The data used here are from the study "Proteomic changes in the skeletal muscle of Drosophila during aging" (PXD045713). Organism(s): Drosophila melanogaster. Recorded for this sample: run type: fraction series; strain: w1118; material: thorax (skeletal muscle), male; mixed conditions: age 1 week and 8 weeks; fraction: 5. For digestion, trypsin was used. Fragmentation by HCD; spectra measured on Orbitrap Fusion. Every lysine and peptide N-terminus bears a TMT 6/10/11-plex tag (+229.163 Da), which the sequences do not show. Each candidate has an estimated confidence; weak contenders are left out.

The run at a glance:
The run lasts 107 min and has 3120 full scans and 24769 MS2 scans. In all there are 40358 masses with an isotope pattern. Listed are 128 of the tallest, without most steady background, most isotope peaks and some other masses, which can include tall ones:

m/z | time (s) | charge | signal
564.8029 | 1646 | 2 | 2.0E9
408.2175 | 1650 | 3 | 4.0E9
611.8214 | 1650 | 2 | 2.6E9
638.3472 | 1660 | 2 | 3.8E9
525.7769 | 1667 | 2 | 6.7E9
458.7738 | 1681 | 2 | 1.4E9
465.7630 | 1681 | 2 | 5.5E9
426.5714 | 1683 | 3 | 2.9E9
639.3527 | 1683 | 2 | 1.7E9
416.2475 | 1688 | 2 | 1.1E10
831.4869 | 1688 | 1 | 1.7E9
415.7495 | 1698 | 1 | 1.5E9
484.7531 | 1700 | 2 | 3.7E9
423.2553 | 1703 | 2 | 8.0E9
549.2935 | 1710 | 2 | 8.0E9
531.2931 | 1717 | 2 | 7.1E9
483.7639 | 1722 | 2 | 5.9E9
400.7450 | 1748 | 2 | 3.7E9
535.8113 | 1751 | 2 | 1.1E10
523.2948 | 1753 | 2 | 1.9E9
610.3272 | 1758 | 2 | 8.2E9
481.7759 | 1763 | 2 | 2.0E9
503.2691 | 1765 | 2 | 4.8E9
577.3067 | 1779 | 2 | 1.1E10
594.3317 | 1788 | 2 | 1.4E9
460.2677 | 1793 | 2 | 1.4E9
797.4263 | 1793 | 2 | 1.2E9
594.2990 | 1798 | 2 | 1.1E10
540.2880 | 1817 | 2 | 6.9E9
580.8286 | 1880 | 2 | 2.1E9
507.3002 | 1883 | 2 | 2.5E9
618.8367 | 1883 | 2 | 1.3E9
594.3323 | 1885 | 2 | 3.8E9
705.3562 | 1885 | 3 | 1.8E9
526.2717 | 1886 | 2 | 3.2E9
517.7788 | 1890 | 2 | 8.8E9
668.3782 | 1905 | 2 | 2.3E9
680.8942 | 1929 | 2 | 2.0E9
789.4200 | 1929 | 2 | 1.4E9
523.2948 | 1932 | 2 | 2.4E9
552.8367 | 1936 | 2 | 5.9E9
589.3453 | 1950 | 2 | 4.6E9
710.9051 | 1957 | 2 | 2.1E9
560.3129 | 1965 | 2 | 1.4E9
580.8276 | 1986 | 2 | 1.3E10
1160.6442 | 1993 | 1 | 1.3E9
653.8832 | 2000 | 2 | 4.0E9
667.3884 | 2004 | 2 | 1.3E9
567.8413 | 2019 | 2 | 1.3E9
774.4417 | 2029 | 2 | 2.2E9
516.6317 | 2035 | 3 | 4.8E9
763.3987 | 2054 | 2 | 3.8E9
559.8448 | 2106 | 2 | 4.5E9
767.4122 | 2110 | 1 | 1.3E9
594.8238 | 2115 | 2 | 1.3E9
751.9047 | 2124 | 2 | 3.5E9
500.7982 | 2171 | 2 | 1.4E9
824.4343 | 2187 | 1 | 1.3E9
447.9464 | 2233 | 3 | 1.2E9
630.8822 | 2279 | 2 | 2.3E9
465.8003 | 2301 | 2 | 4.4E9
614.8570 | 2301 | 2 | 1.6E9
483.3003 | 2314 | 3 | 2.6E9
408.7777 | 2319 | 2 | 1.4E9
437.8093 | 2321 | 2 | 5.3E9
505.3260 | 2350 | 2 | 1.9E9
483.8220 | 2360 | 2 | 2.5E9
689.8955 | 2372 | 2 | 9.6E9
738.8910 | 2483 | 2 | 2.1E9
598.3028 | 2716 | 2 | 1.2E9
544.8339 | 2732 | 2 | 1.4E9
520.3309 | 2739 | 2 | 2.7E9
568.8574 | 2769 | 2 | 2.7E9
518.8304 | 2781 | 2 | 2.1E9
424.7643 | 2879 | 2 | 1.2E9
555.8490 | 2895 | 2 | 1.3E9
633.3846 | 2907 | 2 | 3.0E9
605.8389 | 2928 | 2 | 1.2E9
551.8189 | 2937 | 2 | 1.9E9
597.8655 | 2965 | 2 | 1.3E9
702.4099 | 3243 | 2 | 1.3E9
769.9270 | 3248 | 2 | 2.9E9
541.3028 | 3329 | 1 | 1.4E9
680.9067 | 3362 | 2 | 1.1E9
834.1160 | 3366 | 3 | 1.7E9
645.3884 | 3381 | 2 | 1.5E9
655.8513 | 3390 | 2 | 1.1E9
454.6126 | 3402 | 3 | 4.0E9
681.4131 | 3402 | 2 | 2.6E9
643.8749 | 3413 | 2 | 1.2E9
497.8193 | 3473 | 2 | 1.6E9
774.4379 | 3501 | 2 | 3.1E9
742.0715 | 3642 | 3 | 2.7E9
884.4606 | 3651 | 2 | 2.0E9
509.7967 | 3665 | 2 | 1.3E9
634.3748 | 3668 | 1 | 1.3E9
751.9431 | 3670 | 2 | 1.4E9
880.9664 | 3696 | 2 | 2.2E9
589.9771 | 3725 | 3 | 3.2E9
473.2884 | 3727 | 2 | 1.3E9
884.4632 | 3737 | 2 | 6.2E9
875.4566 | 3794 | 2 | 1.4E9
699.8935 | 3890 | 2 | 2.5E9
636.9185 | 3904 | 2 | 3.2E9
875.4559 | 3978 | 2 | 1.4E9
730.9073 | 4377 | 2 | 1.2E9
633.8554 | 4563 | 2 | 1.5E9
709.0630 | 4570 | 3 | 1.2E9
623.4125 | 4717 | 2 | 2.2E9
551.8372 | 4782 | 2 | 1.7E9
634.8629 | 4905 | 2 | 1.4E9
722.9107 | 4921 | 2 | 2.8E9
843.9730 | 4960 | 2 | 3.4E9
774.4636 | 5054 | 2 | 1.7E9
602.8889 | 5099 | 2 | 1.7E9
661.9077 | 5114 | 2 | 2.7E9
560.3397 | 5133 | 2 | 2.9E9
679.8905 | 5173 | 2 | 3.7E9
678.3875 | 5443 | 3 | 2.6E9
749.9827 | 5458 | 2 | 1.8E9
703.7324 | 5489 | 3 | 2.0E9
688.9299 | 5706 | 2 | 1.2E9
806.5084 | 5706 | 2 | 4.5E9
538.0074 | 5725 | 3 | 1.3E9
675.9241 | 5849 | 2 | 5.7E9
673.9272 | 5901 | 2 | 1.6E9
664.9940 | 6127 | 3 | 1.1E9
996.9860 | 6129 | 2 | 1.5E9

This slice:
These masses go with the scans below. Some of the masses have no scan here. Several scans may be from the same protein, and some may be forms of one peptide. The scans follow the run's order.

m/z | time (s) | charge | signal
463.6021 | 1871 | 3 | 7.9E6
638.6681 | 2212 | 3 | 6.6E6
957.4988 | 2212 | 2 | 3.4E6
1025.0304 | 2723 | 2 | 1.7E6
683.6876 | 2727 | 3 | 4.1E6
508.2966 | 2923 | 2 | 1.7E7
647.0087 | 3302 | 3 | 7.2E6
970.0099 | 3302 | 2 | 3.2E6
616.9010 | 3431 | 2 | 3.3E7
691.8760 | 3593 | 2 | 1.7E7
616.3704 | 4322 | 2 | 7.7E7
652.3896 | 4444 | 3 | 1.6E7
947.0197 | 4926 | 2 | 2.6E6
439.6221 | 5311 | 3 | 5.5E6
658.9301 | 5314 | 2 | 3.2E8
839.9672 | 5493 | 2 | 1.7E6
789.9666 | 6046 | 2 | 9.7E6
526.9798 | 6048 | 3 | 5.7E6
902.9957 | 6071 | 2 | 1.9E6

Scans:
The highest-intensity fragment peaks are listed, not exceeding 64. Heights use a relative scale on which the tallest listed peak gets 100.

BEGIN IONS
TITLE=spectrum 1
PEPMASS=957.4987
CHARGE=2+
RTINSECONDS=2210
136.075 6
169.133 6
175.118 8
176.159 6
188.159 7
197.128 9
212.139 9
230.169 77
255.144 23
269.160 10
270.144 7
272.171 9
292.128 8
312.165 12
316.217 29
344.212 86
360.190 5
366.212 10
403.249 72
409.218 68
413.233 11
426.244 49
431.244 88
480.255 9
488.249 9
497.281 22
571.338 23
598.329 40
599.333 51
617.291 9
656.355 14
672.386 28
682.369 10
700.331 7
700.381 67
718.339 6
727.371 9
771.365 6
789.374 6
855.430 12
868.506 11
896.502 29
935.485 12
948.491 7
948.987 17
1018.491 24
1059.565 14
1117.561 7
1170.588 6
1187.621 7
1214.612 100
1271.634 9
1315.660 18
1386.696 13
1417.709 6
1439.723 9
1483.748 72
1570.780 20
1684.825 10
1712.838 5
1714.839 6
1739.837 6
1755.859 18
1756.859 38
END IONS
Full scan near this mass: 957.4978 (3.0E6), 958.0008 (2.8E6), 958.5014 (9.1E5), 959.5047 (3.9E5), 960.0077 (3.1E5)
Assignments:
- imm(Y), 136.075
- internal-PV-CO, 169.133
- y1, 175.118
- internal-PV, 197.128
- whole tag, 230.169
- y2-NH3, 255.144
- internal-PAT, 270.144
- y2, 272.171
- internal-YQ, 292.128
- y3-NH3, 312.165
- a1, 316.217
- b1, 344.212
- internal-PVY, 360.190
- a2, 403.249
- y4-NH3, 409.218
- b2-H2O, 413.233
- y4, 426.244
- b2, 431.244
- y5-NH3, 480.255
- internal-PVYQ, 488.249
- y5, 497.281
- a4, 571.338
- y6, 598.329
- b4, 599.333
- internal-PVYQE, 617.291
- a5, 672.386
- b5-H2O, 682.369
- b5, 700.381
- internal-PVYQET, 718.339
- y7, 727.371
- y8, 855.430
- a7, 868.506
- b7, 896.502
- p-H2O²⁺, 948.491
- p-NH3²⁺, 948.987
- y9, 1018.491
- b8, 1059.565
- y10, 1117.561
- b9-NH3, 1170.588
- b9, 1187.621
- y11, 1214.612
- y12, 1315.660
- y13, 1386.696
- b11, 1417.709
- y14, 1483.748
- y15, 1570.780
First choice: NSPATPVYQETAPGPR
Confidence: 99%
Source protein: Signal recognition particle subunit SRP72 (Srp72, Q5BHY9)

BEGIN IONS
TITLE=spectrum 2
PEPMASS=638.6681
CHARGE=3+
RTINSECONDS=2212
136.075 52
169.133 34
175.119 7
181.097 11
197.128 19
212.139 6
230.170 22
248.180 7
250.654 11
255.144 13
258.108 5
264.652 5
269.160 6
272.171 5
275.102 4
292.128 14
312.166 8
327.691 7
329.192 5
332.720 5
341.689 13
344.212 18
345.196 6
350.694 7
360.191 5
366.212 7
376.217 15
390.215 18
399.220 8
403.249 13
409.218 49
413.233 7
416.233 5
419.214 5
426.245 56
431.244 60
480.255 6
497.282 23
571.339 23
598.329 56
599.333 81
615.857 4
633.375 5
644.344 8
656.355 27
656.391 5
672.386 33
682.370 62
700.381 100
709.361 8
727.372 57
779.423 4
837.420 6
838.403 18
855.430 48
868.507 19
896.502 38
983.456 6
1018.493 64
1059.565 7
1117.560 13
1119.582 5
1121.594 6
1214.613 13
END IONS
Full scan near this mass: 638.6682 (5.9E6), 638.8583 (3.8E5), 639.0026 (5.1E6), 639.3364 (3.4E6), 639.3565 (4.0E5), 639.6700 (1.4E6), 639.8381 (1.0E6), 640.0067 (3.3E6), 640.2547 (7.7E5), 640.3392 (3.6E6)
Same neutral mass as scan 1, in a different charge state and at about the same time. The peaks in common include scan 1's y4, y5, y6, y7, y8, y9, y10 and y11.
Assignments:
- imm(Y), 136.075
- internal-PV-CO, 169.133
- y1, 175.119
- internal-PV, 197.128
- whole tag, 230.170
- y2-NH3, 255.144
- internal-QE, 258.108
- y2, 272.171
- internal-YQ, 292.128
- y3-NH3, 312.166
- y3, 329.192
- b1, 344.212
- internal-PVY, 360.191
- a2, 403.249
- y4-NH3, 409.218
- b2-H2O, 413.233
- y8-H2O²⁺, 419.214
- y4, 426.245
- b2, 431.244
- y5-NH3, 480.255
- y5, 497.282
- a4, 571.339
- y6, 598.329
- b4, 599.333
- a5, 672.386
- b5-H2O, 682.370
- b5, 700.381
- y7-H2O, 709.361
- y7, 727.372
- b6-H2O, 779.423
- y8-H2O, 837.420
- y8-NH3, 838.403
- y8, 855.430
- a7, 868.507
- b7, 896.502
- y9, 1018.493
- b8, 1059.565
- y10, 1117.560
- y11, 1214.613
First choice: NSPATPVYQETAPGPR
Confidence: 99%
Source protein: Signal recognition particle subunit SRP72 (Srp72, Q5BHY9)

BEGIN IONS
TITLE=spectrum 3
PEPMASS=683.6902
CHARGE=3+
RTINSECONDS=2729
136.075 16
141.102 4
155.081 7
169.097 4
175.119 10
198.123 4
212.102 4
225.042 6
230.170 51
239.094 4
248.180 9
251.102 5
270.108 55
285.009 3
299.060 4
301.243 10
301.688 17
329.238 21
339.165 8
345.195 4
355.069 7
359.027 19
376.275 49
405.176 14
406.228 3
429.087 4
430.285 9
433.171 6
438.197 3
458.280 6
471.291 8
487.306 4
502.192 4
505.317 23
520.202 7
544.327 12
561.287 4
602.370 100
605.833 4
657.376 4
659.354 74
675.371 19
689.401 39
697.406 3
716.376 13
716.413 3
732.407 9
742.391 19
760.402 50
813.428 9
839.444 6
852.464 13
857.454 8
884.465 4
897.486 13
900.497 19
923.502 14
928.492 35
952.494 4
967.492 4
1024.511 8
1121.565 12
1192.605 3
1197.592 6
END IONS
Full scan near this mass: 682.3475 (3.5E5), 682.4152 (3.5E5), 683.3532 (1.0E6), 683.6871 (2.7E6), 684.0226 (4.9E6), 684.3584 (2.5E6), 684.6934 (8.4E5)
Assignments:
- imm(Y), 136.075
- internal-PA-CO, 141.102
- internal-PG, 155.081
- internal-PA, 169.097
- whole tag, 230.170
- internal-YS, 251.102
- internal-PGD, 270.108
- a1, 301.243
- y3²⁺, 301.688
- b1, 329.238
- y1, 376.275
- b2, 430.285
- internal-PGDY, 433.171
- internal-PAPGD, 438.197
- y2-H2O, 487.306
- y2, 505.317
- internal-PGDYS, 520.202
- b3, 544.327
- y8²⁺, 561.287
- y3, 602.370
- b4, 659.354
- y4, 689.401
- a5, 732.407
- b5-H2O, 742.391
- b5, 760.402
- b6-H2O, 839.444
- y5, 852.464
- b6, 857.454
- a7, 900.497
- b7, 928.492
- y6, 967.492
- y7, 1024.511
- y8, 1121.565
- y9, 1192.605
- b10, 1197.592
First choice: VTNDTPAPGDYSPEK
Confidence: 99%
Source protein: Uncharacterized protein, isoform I (Dmel\CG8086, M9PB71)

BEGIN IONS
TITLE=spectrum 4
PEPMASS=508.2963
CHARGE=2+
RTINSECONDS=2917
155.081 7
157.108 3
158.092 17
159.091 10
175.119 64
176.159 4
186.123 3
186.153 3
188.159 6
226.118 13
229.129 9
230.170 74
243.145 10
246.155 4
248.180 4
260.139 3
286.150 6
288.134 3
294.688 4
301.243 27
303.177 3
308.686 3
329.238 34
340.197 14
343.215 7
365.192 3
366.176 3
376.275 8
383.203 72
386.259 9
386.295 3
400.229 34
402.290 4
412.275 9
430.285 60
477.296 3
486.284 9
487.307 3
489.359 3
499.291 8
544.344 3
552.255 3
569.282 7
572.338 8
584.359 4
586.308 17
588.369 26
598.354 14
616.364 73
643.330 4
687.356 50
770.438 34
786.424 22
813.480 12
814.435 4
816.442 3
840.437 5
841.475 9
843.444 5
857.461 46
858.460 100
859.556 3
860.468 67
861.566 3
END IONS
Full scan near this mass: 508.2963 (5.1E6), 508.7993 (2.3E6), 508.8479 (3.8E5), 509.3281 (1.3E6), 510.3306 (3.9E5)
Assignments:
- internal-PG, 155.081
- y1-H2O, 157.108
- y1-NH3, 158.092
- imm(W), 159.091
- y1, 175.119
- internal-PGA, 226.118
- y2-NH3, 229.129
- whole tag, 230.170
- y2, 246.155
- internal-TW-CO, 260.139
- y3-NH3, 286.150
- internal-TW, 288.134
- a1, 301.243
- y3, 303.177
- b1, 329.238
- y4-NH3, 383.203
- y4, 400.229
- a2, 402.290
- b2-H2O, 412.275
- b2, 430.285
- p-H2O²⁺, 499.291
- y5-NH3, 569.282
- y5, 586.308
- a3, 588.369
- b3-H2O, 598.354
- b3, 616.364
- y6, 687.356
- b5, 770.438
- a6, 813.480
- b6, 841.475
First choice: VTWPGAR
Confidence: 99%
Source protein: DnaJ homolog shv (shv, Q9VPQ2)

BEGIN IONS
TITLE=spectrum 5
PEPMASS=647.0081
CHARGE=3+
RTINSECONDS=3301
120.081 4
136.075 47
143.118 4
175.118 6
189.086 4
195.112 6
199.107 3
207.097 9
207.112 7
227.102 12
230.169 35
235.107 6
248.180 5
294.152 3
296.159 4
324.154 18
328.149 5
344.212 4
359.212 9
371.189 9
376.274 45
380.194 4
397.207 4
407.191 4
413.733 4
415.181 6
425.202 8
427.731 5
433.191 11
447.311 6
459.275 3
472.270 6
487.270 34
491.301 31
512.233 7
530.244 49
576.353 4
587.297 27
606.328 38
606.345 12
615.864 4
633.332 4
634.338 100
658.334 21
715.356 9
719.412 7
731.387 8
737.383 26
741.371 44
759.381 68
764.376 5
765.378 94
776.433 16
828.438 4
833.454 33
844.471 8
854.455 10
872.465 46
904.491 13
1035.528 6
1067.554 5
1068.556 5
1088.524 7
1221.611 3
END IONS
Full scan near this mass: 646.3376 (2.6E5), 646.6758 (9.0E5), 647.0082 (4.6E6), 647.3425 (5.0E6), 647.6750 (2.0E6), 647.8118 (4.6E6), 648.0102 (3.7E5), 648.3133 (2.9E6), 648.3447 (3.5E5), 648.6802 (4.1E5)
Assignments:
- imm(Y), 136.075
- internal-YA-CO, 207.112
- whole tag, 230.169
- internal-YA, 235.107
- b1, 344.212
- y1, 376.274
- b2, 472.270
- y2, 491.301
- b3, 587.297
- y3, 606.328
- b4, 658.334
- y4, 719.412
- a5, 731.387
- b5-H2O, 741.371
- b5, 759.381
- y5, 776.433
- y6, 833.454
- a6, 844.471
- b6-H2O, 854.455
- b6, 872.465
- y7, 904.491
- b7, 1035.528
- y8, 1067.554
- y8 M+1, 1068.556
First choice: NQDATIYAGGLDDK
Confidence: 99%
Source protein: Splicing factor 3B subunit 4 (Spx, Q24534)

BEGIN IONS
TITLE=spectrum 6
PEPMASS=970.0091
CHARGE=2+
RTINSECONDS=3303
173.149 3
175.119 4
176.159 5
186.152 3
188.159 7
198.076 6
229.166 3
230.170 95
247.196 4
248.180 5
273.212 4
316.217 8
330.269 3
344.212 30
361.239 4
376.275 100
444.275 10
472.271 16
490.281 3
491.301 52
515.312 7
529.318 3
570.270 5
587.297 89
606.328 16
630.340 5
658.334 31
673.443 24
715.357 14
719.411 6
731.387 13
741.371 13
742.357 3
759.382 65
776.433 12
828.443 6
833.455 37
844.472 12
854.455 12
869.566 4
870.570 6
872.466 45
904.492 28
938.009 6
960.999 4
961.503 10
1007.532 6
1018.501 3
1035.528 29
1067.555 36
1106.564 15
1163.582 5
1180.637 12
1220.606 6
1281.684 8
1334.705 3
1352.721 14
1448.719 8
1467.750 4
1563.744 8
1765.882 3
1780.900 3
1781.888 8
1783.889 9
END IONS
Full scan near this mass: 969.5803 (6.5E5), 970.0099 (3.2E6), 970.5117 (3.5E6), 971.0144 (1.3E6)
Same neutral mass as scan 5, in a different charge state and at about the same time. Shared peaks include that scan's y1, y2, y3, y4, y5, y6, y7 and y8.
Assignments:
- whole tag, 230.170
- a1, 316.217
- b1, 344.212
- y1, 376.275
- a2, 444.275
- b2, 472.271
- y2, 491.301
- b3-NH3, 570.270
- b3, 587.297
- y3, 606.328
- a4, 630.340
- b4, 658.334
- y4, 719.411
- a5, 731.387
- b5-H2O, 741.371
- b5-NH3, 742.357
- b5, 759.382
- y5, 776.433
- y6, 833.455
- a6, 844.472
- b6-H2O, 854.455
- b6, 872.466
- y7, 904.492
- p-H2O²⁺, 960.999
- p-NH3²⁺, 961.503
- a7, 1007.532
- b7-NH3, 1018.501
- b7, 1035.528
- y8, 1067.555
- b8, 1106.564
- b9, 1163.582
- y9, 1180.637
- b10, 1220.606
- y10, 1281.684
- y11-H2O, 1334.705
- y11, 1352.721
- b12, 1448.719
- y12, 1467.750
- b13, 1563.744
First choice: NQDATIYAGGLDDK
Confidence: 99%
Source protein: Splicing factor 3B subunit 4 (Spx, Q24534)

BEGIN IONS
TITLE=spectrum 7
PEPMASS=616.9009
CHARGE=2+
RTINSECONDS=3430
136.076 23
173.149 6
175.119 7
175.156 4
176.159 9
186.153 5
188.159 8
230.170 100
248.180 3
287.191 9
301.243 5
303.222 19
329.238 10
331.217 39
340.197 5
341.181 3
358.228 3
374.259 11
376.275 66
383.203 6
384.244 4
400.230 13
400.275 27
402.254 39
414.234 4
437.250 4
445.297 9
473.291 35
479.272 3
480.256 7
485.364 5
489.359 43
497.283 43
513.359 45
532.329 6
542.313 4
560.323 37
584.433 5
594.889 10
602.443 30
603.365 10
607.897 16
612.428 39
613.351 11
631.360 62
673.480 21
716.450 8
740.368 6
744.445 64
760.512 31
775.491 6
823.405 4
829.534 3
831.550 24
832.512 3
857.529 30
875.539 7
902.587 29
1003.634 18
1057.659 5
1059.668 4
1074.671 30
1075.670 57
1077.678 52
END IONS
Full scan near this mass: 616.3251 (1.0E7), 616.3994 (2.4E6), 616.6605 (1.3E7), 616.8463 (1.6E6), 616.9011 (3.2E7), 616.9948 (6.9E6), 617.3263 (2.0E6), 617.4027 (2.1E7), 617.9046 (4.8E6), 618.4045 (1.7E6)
Assignments:
- whole tag, 230.170
- a1, 303.222
- b1, 331.217
- a2, 374.259
- y1, 376.275
- b2-H2O, 384.244
- b2, 402.254
- a3, 445.297
- b3, 473.291
- y2, 489.359
- a4, 532.329
- b4-H2O, 542.313
- b4, 560.323
- y3-H2O, 584.433
- y3, 602.443
- a5, 603.365
- p-H2O²⁺, 607.897
- b5-H2O, 613.351
- b5, 631.360
- y4, 673.480
- a6, 716.450
- b6, 744.445
- y5, 760.512
- a7, 829.534
- y6, 831.550
- b7, 857.529
- y7, 902.587
First choice: TAASALLK
Confidence: 99%
Source protein: Signal recognition particle subunit SRP72 (Srp72, Q5BHY9)
Likely interfering peptide: VALVYGQM[+15.9949]NEPPGAR (3+, m/z 616.33): y1 175.119, y4 400.230, b2 400.275, y5 497.283, b3 513.359, b4 612.428, y7 740.368, b5 775.491, b6 832.512

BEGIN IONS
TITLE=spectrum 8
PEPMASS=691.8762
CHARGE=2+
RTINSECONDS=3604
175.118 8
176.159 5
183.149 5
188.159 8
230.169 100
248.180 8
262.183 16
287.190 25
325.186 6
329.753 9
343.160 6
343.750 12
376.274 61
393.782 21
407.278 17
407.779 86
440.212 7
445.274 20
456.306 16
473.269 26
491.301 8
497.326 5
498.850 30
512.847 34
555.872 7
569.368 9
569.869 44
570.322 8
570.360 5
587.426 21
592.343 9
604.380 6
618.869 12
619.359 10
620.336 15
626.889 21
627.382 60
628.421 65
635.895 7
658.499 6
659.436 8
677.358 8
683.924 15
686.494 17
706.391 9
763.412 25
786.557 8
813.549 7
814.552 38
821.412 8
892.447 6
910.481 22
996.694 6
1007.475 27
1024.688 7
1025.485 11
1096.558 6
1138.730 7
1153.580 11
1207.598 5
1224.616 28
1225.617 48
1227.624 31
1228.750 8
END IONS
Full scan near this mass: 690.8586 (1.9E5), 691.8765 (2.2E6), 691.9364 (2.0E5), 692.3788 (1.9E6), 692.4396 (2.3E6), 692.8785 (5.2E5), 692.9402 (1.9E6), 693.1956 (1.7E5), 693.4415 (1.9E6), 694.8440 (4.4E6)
Assignments:
- whole tag, 230.169
- b1, 287.190
- y1, 376.274
- a2, 445.274
- b2, 473.269
- y2, 491.301
- a3, 592.343
- y4, 619.359
- b3, 620.336
- b4, 677.358
- y5, 706.391
- y6, 763.412
- b6, 821.412
- b7, 892.447
- y7, 910.481
- b8, 1007.475
- y8, 1096.558
First choice: GWFGSGADK
Confidence: 99%
Source protein: Hsc70Cb, isoform G (Hsp110, M9MSL3)

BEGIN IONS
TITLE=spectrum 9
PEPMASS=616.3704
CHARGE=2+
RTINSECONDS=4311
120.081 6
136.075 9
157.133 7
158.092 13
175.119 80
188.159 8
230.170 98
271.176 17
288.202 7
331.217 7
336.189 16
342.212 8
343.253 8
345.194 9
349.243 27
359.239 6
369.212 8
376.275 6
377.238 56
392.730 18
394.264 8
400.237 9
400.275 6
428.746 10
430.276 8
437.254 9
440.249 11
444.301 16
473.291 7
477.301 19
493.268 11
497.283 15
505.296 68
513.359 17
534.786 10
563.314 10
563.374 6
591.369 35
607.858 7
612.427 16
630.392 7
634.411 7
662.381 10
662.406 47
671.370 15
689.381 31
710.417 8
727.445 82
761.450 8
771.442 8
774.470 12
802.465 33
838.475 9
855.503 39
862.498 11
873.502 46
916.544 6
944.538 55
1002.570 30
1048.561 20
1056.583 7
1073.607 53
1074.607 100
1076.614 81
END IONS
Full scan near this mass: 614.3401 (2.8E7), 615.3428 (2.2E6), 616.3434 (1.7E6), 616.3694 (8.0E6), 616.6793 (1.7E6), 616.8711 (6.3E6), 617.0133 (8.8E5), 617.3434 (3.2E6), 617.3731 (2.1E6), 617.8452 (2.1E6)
Assignments:
- imm(F), 120.081
- y1-NH3, 158.092
- y1, 175.119
- whole tag, 230.170
- y2-NH3, 271.176
- y2, 288.202
- y3-NH3, 342.212
- a1, 349.243
- y3, 359.239
- internal-PSLA, 369.212
- b1, 377.238
- y4, 430.276
- internal-PSLAA, 440.249
- a2, 477.301
- b2, 505.296
- p-NH3²⁺, 607.858
- y6, 630.392
- b4-H2O, 671.370
- b4, 689.381
- y7-NH3, 710.417
- y7, 727.445
- a5, 774.470
- b5, 802.465
- y8-NH3, 838.475
- y8, 855.503
- b6, 873.502
- a7, 916.544
- b7, 944.538
First choice: FQPSLAAIR
Confidence: 99%
Source protein: GH22266p (Dmel\CG13907, Q9W0L6)

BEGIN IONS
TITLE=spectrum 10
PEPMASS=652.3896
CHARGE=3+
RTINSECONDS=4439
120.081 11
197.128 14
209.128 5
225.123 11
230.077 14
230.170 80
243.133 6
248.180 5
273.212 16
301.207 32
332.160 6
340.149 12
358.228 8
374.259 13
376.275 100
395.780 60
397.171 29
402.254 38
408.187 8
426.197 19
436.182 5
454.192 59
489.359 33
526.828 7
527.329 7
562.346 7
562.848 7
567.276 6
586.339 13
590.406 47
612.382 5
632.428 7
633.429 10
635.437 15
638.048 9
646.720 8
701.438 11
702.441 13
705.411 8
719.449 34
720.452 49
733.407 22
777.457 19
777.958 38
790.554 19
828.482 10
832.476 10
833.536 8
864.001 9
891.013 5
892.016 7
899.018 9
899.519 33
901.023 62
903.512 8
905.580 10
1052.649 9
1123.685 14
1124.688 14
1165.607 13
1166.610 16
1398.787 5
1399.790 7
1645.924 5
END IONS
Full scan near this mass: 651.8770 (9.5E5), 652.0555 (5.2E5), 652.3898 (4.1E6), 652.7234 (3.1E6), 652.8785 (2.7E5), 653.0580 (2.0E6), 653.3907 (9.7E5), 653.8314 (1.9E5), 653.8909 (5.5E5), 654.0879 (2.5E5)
Assignments:
- imm(F), 120.081
- whole tag, 230.170
- a1, 273.212
- b1, 301.207
- internal-PSF, 332.160
- a2, 374.259
- y1, 376.275
- y3²⁺, 395.780
- b2, 402.254
- y5²⁺, 526.828
- y5²⁺ M+1, 527.329
- y6²⁺, 562.346
- y6²⁺ M+1, 562.848
- b4, 586.339
- p-NH3³⁺, 646.720
- a5, 705.411
- b5, 733.407
- y10²⁺, 777.457
- y3, 790.554
- b6, 832.476
- b7, 903.512
- y4, 905.580
- y5, 1052.649
- y6, 1123.685
- y6 M+1, 1124.688
- b9, 1165.607
- b9 M+1, 1166.610
First choice: ATPSFVAFDGKK
Confidence: 99%
Source protein: Hsc70Cb, isoform G (Hsp110, M9MSL3)

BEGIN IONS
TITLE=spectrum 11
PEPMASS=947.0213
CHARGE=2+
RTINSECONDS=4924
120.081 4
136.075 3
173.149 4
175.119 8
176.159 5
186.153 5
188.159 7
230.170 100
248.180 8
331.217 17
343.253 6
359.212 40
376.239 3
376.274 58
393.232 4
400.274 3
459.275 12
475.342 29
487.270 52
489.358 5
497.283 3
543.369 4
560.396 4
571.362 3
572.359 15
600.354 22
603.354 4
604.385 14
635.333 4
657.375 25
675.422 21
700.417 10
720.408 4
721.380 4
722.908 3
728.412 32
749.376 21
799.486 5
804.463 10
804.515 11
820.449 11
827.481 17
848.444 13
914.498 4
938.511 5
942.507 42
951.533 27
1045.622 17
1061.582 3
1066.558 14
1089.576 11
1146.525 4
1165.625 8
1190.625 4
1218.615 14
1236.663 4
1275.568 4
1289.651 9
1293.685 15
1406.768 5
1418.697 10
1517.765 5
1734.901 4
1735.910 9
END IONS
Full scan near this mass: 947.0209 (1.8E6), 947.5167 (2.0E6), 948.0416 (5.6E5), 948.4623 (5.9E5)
Assignments:
- imm(F), 120.081
- whole tag, 230.170
- a1, 331.217
- b1, 359.212
- y1, 376.274
- a2, 459.275
- y2, 475.342
- b2, 487.270
- a3, 572.359
- b3, 600.354
- y3, 604.385
- b4, 657.375
- y4, 675.422
- a5, 700.417
- b5, 728.412
- a6, 799.486
- y5, 804.463
- b6, 827.481
- p-NH3²⁺, 938.511
- b7, 942.507
- y6, 951.533
- a8, 1061.582
- y7, 1066.558
- b8, 1089.576
- y8, 1165.625
- a9, 1190.625
- b9, 1218.615
- y9, 1236.663
- b10, 1289.651
- y10, 1293.685
- y11, 1406.768
- b11, 1418.697
- b12, 1517.765
First choice: EQLGAVDFEAEVK
Confidence: 99%
Source protein: WD repeat-containing protein 48 homolog (Uaf1, Q1LZ08)

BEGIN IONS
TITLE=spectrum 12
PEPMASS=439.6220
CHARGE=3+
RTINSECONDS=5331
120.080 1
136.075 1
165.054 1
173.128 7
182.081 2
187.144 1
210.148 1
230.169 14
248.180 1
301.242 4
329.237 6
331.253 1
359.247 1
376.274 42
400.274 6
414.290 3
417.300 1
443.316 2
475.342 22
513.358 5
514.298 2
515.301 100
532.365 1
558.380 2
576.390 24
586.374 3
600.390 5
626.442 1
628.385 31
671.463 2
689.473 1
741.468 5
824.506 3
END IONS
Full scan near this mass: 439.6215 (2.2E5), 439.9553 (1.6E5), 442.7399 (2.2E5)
Assignments:
- whole tag, 230.169
- a1, 301.242
- b1, 329.237
- y1-NH3, 359.247
- y1, 376.274
- b2, 400.274
- y2, 475.342
- b3, 515.301
- y3-H2O, 558.380
- y3, 576.390
- a4, 600.390
- b4, 628.385
- y4-H2O, 671.463
- y4, 689.473
- b5, 741.468
- b6-H2O, 824.506
First choice: VADILTVK
Confidence: 99%
Source protein: Aconitate hydratase, mitochondrial (mAcon1, Q9VIE8)

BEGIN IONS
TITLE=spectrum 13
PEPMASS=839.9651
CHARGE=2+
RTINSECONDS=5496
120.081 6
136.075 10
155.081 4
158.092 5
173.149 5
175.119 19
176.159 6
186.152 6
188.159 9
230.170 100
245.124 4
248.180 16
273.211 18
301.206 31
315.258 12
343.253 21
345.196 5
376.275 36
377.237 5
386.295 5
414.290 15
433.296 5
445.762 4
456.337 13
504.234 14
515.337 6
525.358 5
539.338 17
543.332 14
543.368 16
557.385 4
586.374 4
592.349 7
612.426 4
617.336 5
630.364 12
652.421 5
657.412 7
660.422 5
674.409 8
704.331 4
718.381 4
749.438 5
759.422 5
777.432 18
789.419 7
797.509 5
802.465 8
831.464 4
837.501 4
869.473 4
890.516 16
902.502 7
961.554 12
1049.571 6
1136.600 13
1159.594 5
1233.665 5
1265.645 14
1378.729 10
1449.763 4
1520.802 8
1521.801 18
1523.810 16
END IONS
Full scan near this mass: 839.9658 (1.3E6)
Assignments:
- imm(F), 120.081
- y1-NH3, 158.092
- y1, 175.119
- whole tag, 230.170
- y2-NH3, 245.124
- a1, 273.211
- b1, 301.206
- a2, 386.295
- b2, 414.290
- a3, 515.337
- b3, 543.332
- y6, 617.336
- b4, 630.364
- y7, 718.381
- a5, 749.438
- b5-H2O, 759.422
- b5, 777.432
- y8, 789.419
- b6, 890.516
- y9, 902.502
- b7, 961.554
- y10, 1049.571
- y11, 1136.600
- b10, 1233.665
- y12, 1265.645
- y13, 1378.729
First choice: AIESFLATGNIASR
Confidence: 99%
Source protein: DNA-directed RNA polymerase I subunit RPA2 (Polr1B, P20028)

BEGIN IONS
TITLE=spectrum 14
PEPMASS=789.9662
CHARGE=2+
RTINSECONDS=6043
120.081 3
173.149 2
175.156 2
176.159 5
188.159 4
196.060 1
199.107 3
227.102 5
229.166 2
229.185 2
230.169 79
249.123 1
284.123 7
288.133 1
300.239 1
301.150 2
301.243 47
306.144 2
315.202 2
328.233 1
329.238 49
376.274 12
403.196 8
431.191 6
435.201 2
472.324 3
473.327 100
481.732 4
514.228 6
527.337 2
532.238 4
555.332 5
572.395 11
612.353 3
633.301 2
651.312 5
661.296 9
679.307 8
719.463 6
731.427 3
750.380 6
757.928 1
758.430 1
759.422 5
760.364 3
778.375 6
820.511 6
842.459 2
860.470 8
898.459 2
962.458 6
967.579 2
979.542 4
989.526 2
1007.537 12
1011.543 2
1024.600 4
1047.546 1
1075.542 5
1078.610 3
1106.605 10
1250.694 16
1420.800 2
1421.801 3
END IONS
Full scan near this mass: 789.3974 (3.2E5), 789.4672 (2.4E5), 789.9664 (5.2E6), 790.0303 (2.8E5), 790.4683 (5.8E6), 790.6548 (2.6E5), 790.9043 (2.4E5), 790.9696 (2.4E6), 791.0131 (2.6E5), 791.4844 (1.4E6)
Assignments:
- imm(F), 120.081
- internal-PE-CO, 199.107
- internal-PE, 227.102
- whole tag, 230.169
- internal-FT, 249.123
- internal-PEG, 284.123
- internal-GFT-H2O, 288.133
- a1, 301.243
- internal-GFT, 306.144
- b1, 329.238
- y1, 376.274
- internal-PEGF, 431.191
- y2, 473.327
- a3, 527.337
- internal-PEGFT, 532.238
- b3, 555.332
- y3, 572.395
- b4, 612.353
- internal-PEGFTF, 679.307
- y4, 719.463
- a5, 731.427
- b5, 759.422
- y5, 820.511
- b6-H2O, 842.459
- b6, 860.470
- y6, 967.579
- a7, 979.542
- b7-H2O, 989.526
- b7, 1007.537
- y7, 1024.600
- a8, 1078.610
- b8, 1106.605
- y9, 1250.694
First choice: VPEGFTFVPK
Confidence: 99%
Source protein: tRNA-dihydrouridine(47) synthase [NAD(P)(+)] (Dus3, Q8MRT5)

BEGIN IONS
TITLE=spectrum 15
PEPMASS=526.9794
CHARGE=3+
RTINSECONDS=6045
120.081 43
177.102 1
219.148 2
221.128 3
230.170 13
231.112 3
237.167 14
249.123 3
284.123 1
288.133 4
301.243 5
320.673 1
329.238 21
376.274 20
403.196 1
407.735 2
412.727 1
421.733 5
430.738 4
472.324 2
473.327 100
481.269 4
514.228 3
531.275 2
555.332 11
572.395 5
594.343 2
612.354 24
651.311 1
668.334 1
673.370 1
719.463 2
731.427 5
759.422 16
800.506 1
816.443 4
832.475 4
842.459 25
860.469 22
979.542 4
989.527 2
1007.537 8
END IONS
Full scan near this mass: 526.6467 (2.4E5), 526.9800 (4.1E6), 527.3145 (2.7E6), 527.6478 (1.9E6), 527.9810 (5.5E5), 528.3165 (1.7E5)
The same neutral mass as scan 14, at another charge and at about the same time. Shared peaks include that scan's b4, b5, b6, b7, y1, y2, y3 and y4.
Assignments:
- imm(F), 120.081
- internal-FT-CO, 221.128
- whole tag, 230.170
- internal-FT-H2O, 231.112
- y2²⁺, 237.167
- internal-FT, 249.123
- internal-PEG, 284.123
- a1, 301.243
- b1, 329.238
- y1, 376.274
- y2, 473.327
- b3, 555.332
- y3, 572.395
- b4-H2O, 594.343
- b4, 612.354
- y4, 719.463
- a5, 731.427
- b5, 759.422
- a6, 832.475
- b6-H2O, 842.459
- b6, 860.469
- a7, 979.542
- b7-H2O, 989.527
- b7, 1007.537
First choice: VPEGFTFVPK
Confidence: 99%
Source protein: tRNA-dihydrouridine(47) synthase [NAD(P)(+)] (Dus3, Q8MRT5)

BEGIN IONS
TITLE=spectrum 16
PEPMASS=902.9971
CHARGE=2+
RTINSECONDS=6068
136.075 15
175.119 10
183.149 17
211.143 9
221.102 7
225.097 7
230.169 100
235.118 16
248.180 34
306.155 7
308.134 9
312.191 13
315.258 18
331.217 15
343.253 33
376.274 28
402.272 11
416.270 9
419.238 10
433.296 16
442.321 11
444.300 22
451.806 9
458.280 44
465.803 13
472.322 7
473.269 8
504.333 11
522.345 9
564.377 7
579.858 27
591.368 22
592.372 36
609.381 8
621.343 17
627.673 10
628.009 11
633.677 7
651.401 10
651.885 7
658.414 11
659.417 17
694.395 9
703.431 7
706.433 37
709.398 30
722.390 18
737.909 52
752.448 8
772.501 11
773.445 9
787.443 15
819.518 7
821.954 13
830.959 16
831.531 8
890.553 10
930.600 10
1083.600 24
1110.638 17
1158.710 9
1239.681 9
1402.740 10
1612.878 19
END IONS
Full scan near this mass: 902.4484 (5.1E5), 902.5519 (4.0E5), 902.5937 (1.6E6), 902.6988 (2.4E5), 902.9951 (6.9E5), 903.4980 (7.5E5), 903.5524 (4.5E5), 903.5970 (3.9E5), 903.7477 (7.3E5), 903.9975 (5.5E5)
Assignments:
- imm(Y), 136.075
- whole tag, 230.169
- a1, 315.258
- b1, 343.253
- y1, 376.274
- y2-NH3, 416.270
- y2, 433.296
- b2, 458.280
- y3, 504.333
- b3, 621.343
- y4, 651.401
- a4, 694.395
- b4, 722.390
- y5, 752.448
- y8, 1083.600
First choice: LDYTPSFTFAGK
Confidence: 99%
Source protein: Uncharacterized protein, isoform I (Dmel\CG8086, M9PB71)

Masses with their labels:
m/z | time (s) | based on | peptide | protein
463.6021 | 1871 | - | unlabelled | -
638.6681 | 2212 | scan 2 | NSPATPVYQETAPGPR | Srp72
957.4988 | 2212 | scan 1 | NSPATPVYQETAPGPR | Srp72
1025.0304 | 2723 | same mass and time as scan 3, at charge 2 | VTNDTPAPGDYSPEK | Uncharacterized protein, isoform I (M9PB71)
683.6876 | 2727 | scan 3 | VTNDTPAPGDYSPEK | Uncharacterized protein, isoform I (M9PB71)
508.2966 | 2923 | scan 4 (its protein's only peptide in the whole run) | VTWPGAR | shv (rests on one peptide)
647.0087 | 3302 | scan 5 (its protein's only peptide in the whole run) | NQDATIYAGGLDDK | Spx (rests on one peptide)
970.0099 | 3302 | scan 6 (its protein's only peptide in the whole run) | NQDATIYAGGLDDK | Spx (rests on one peptide)
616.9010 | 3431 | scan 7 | TAASALLK | Srp72
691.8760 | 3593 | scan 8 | GWFGSGADK | Hsp110
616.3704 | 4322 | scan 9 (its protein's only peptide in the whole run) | FQPSLAAIR | GH22266p (Q9W0L6) (rests on one peptide)
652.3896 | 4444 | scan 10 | ATPSFVAFDGKK | Hsp110
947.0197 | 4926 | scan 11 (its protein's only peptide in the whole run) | EQLGAVDFEAEVK | Uaf1 (rests on one peptide)
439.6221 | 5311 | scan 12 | VADILTVK | mAcon1
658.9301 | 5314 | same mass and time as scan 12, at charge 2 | VADILTVK | mAcon1
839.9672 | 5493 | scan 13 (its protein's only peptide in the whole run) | AIESFLATGNIASR | Polr1B (rests on one peptide)
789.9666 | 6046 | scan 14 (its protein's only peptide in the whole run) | VPEGFTFVPK | Dus3 (rests on one peptide)
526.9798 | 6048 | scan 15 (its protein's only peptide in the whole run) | VPEGFTFVPK | Dus3 (rests on one peptide)
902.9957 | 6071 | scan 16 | LDYTPSFTFAGK | Uncharacterized protein, isoform I (M9PB71)

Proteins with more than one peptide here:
- Scans 1, 2 and 7: 2 peptides of Signal recognition particle subunit SRP72 (Srp72, Q5BHY9). These scans cover residues 417-424 and 619-634 of its 650 residues.
- Scans 3 and 16: 2 peptides of Uncharacterized protein, isoform I (Dmel\CG8086, M9PB71). These scans cover residues 625-639 and 1005-1016 of its 1603 residues.
- Scans 8 and 10: 2 peptides of Hsc70Cb, isoform G (Hsp110, M9MSL3). These scans cover residues 34-45 and 558-566 of its 836 residues.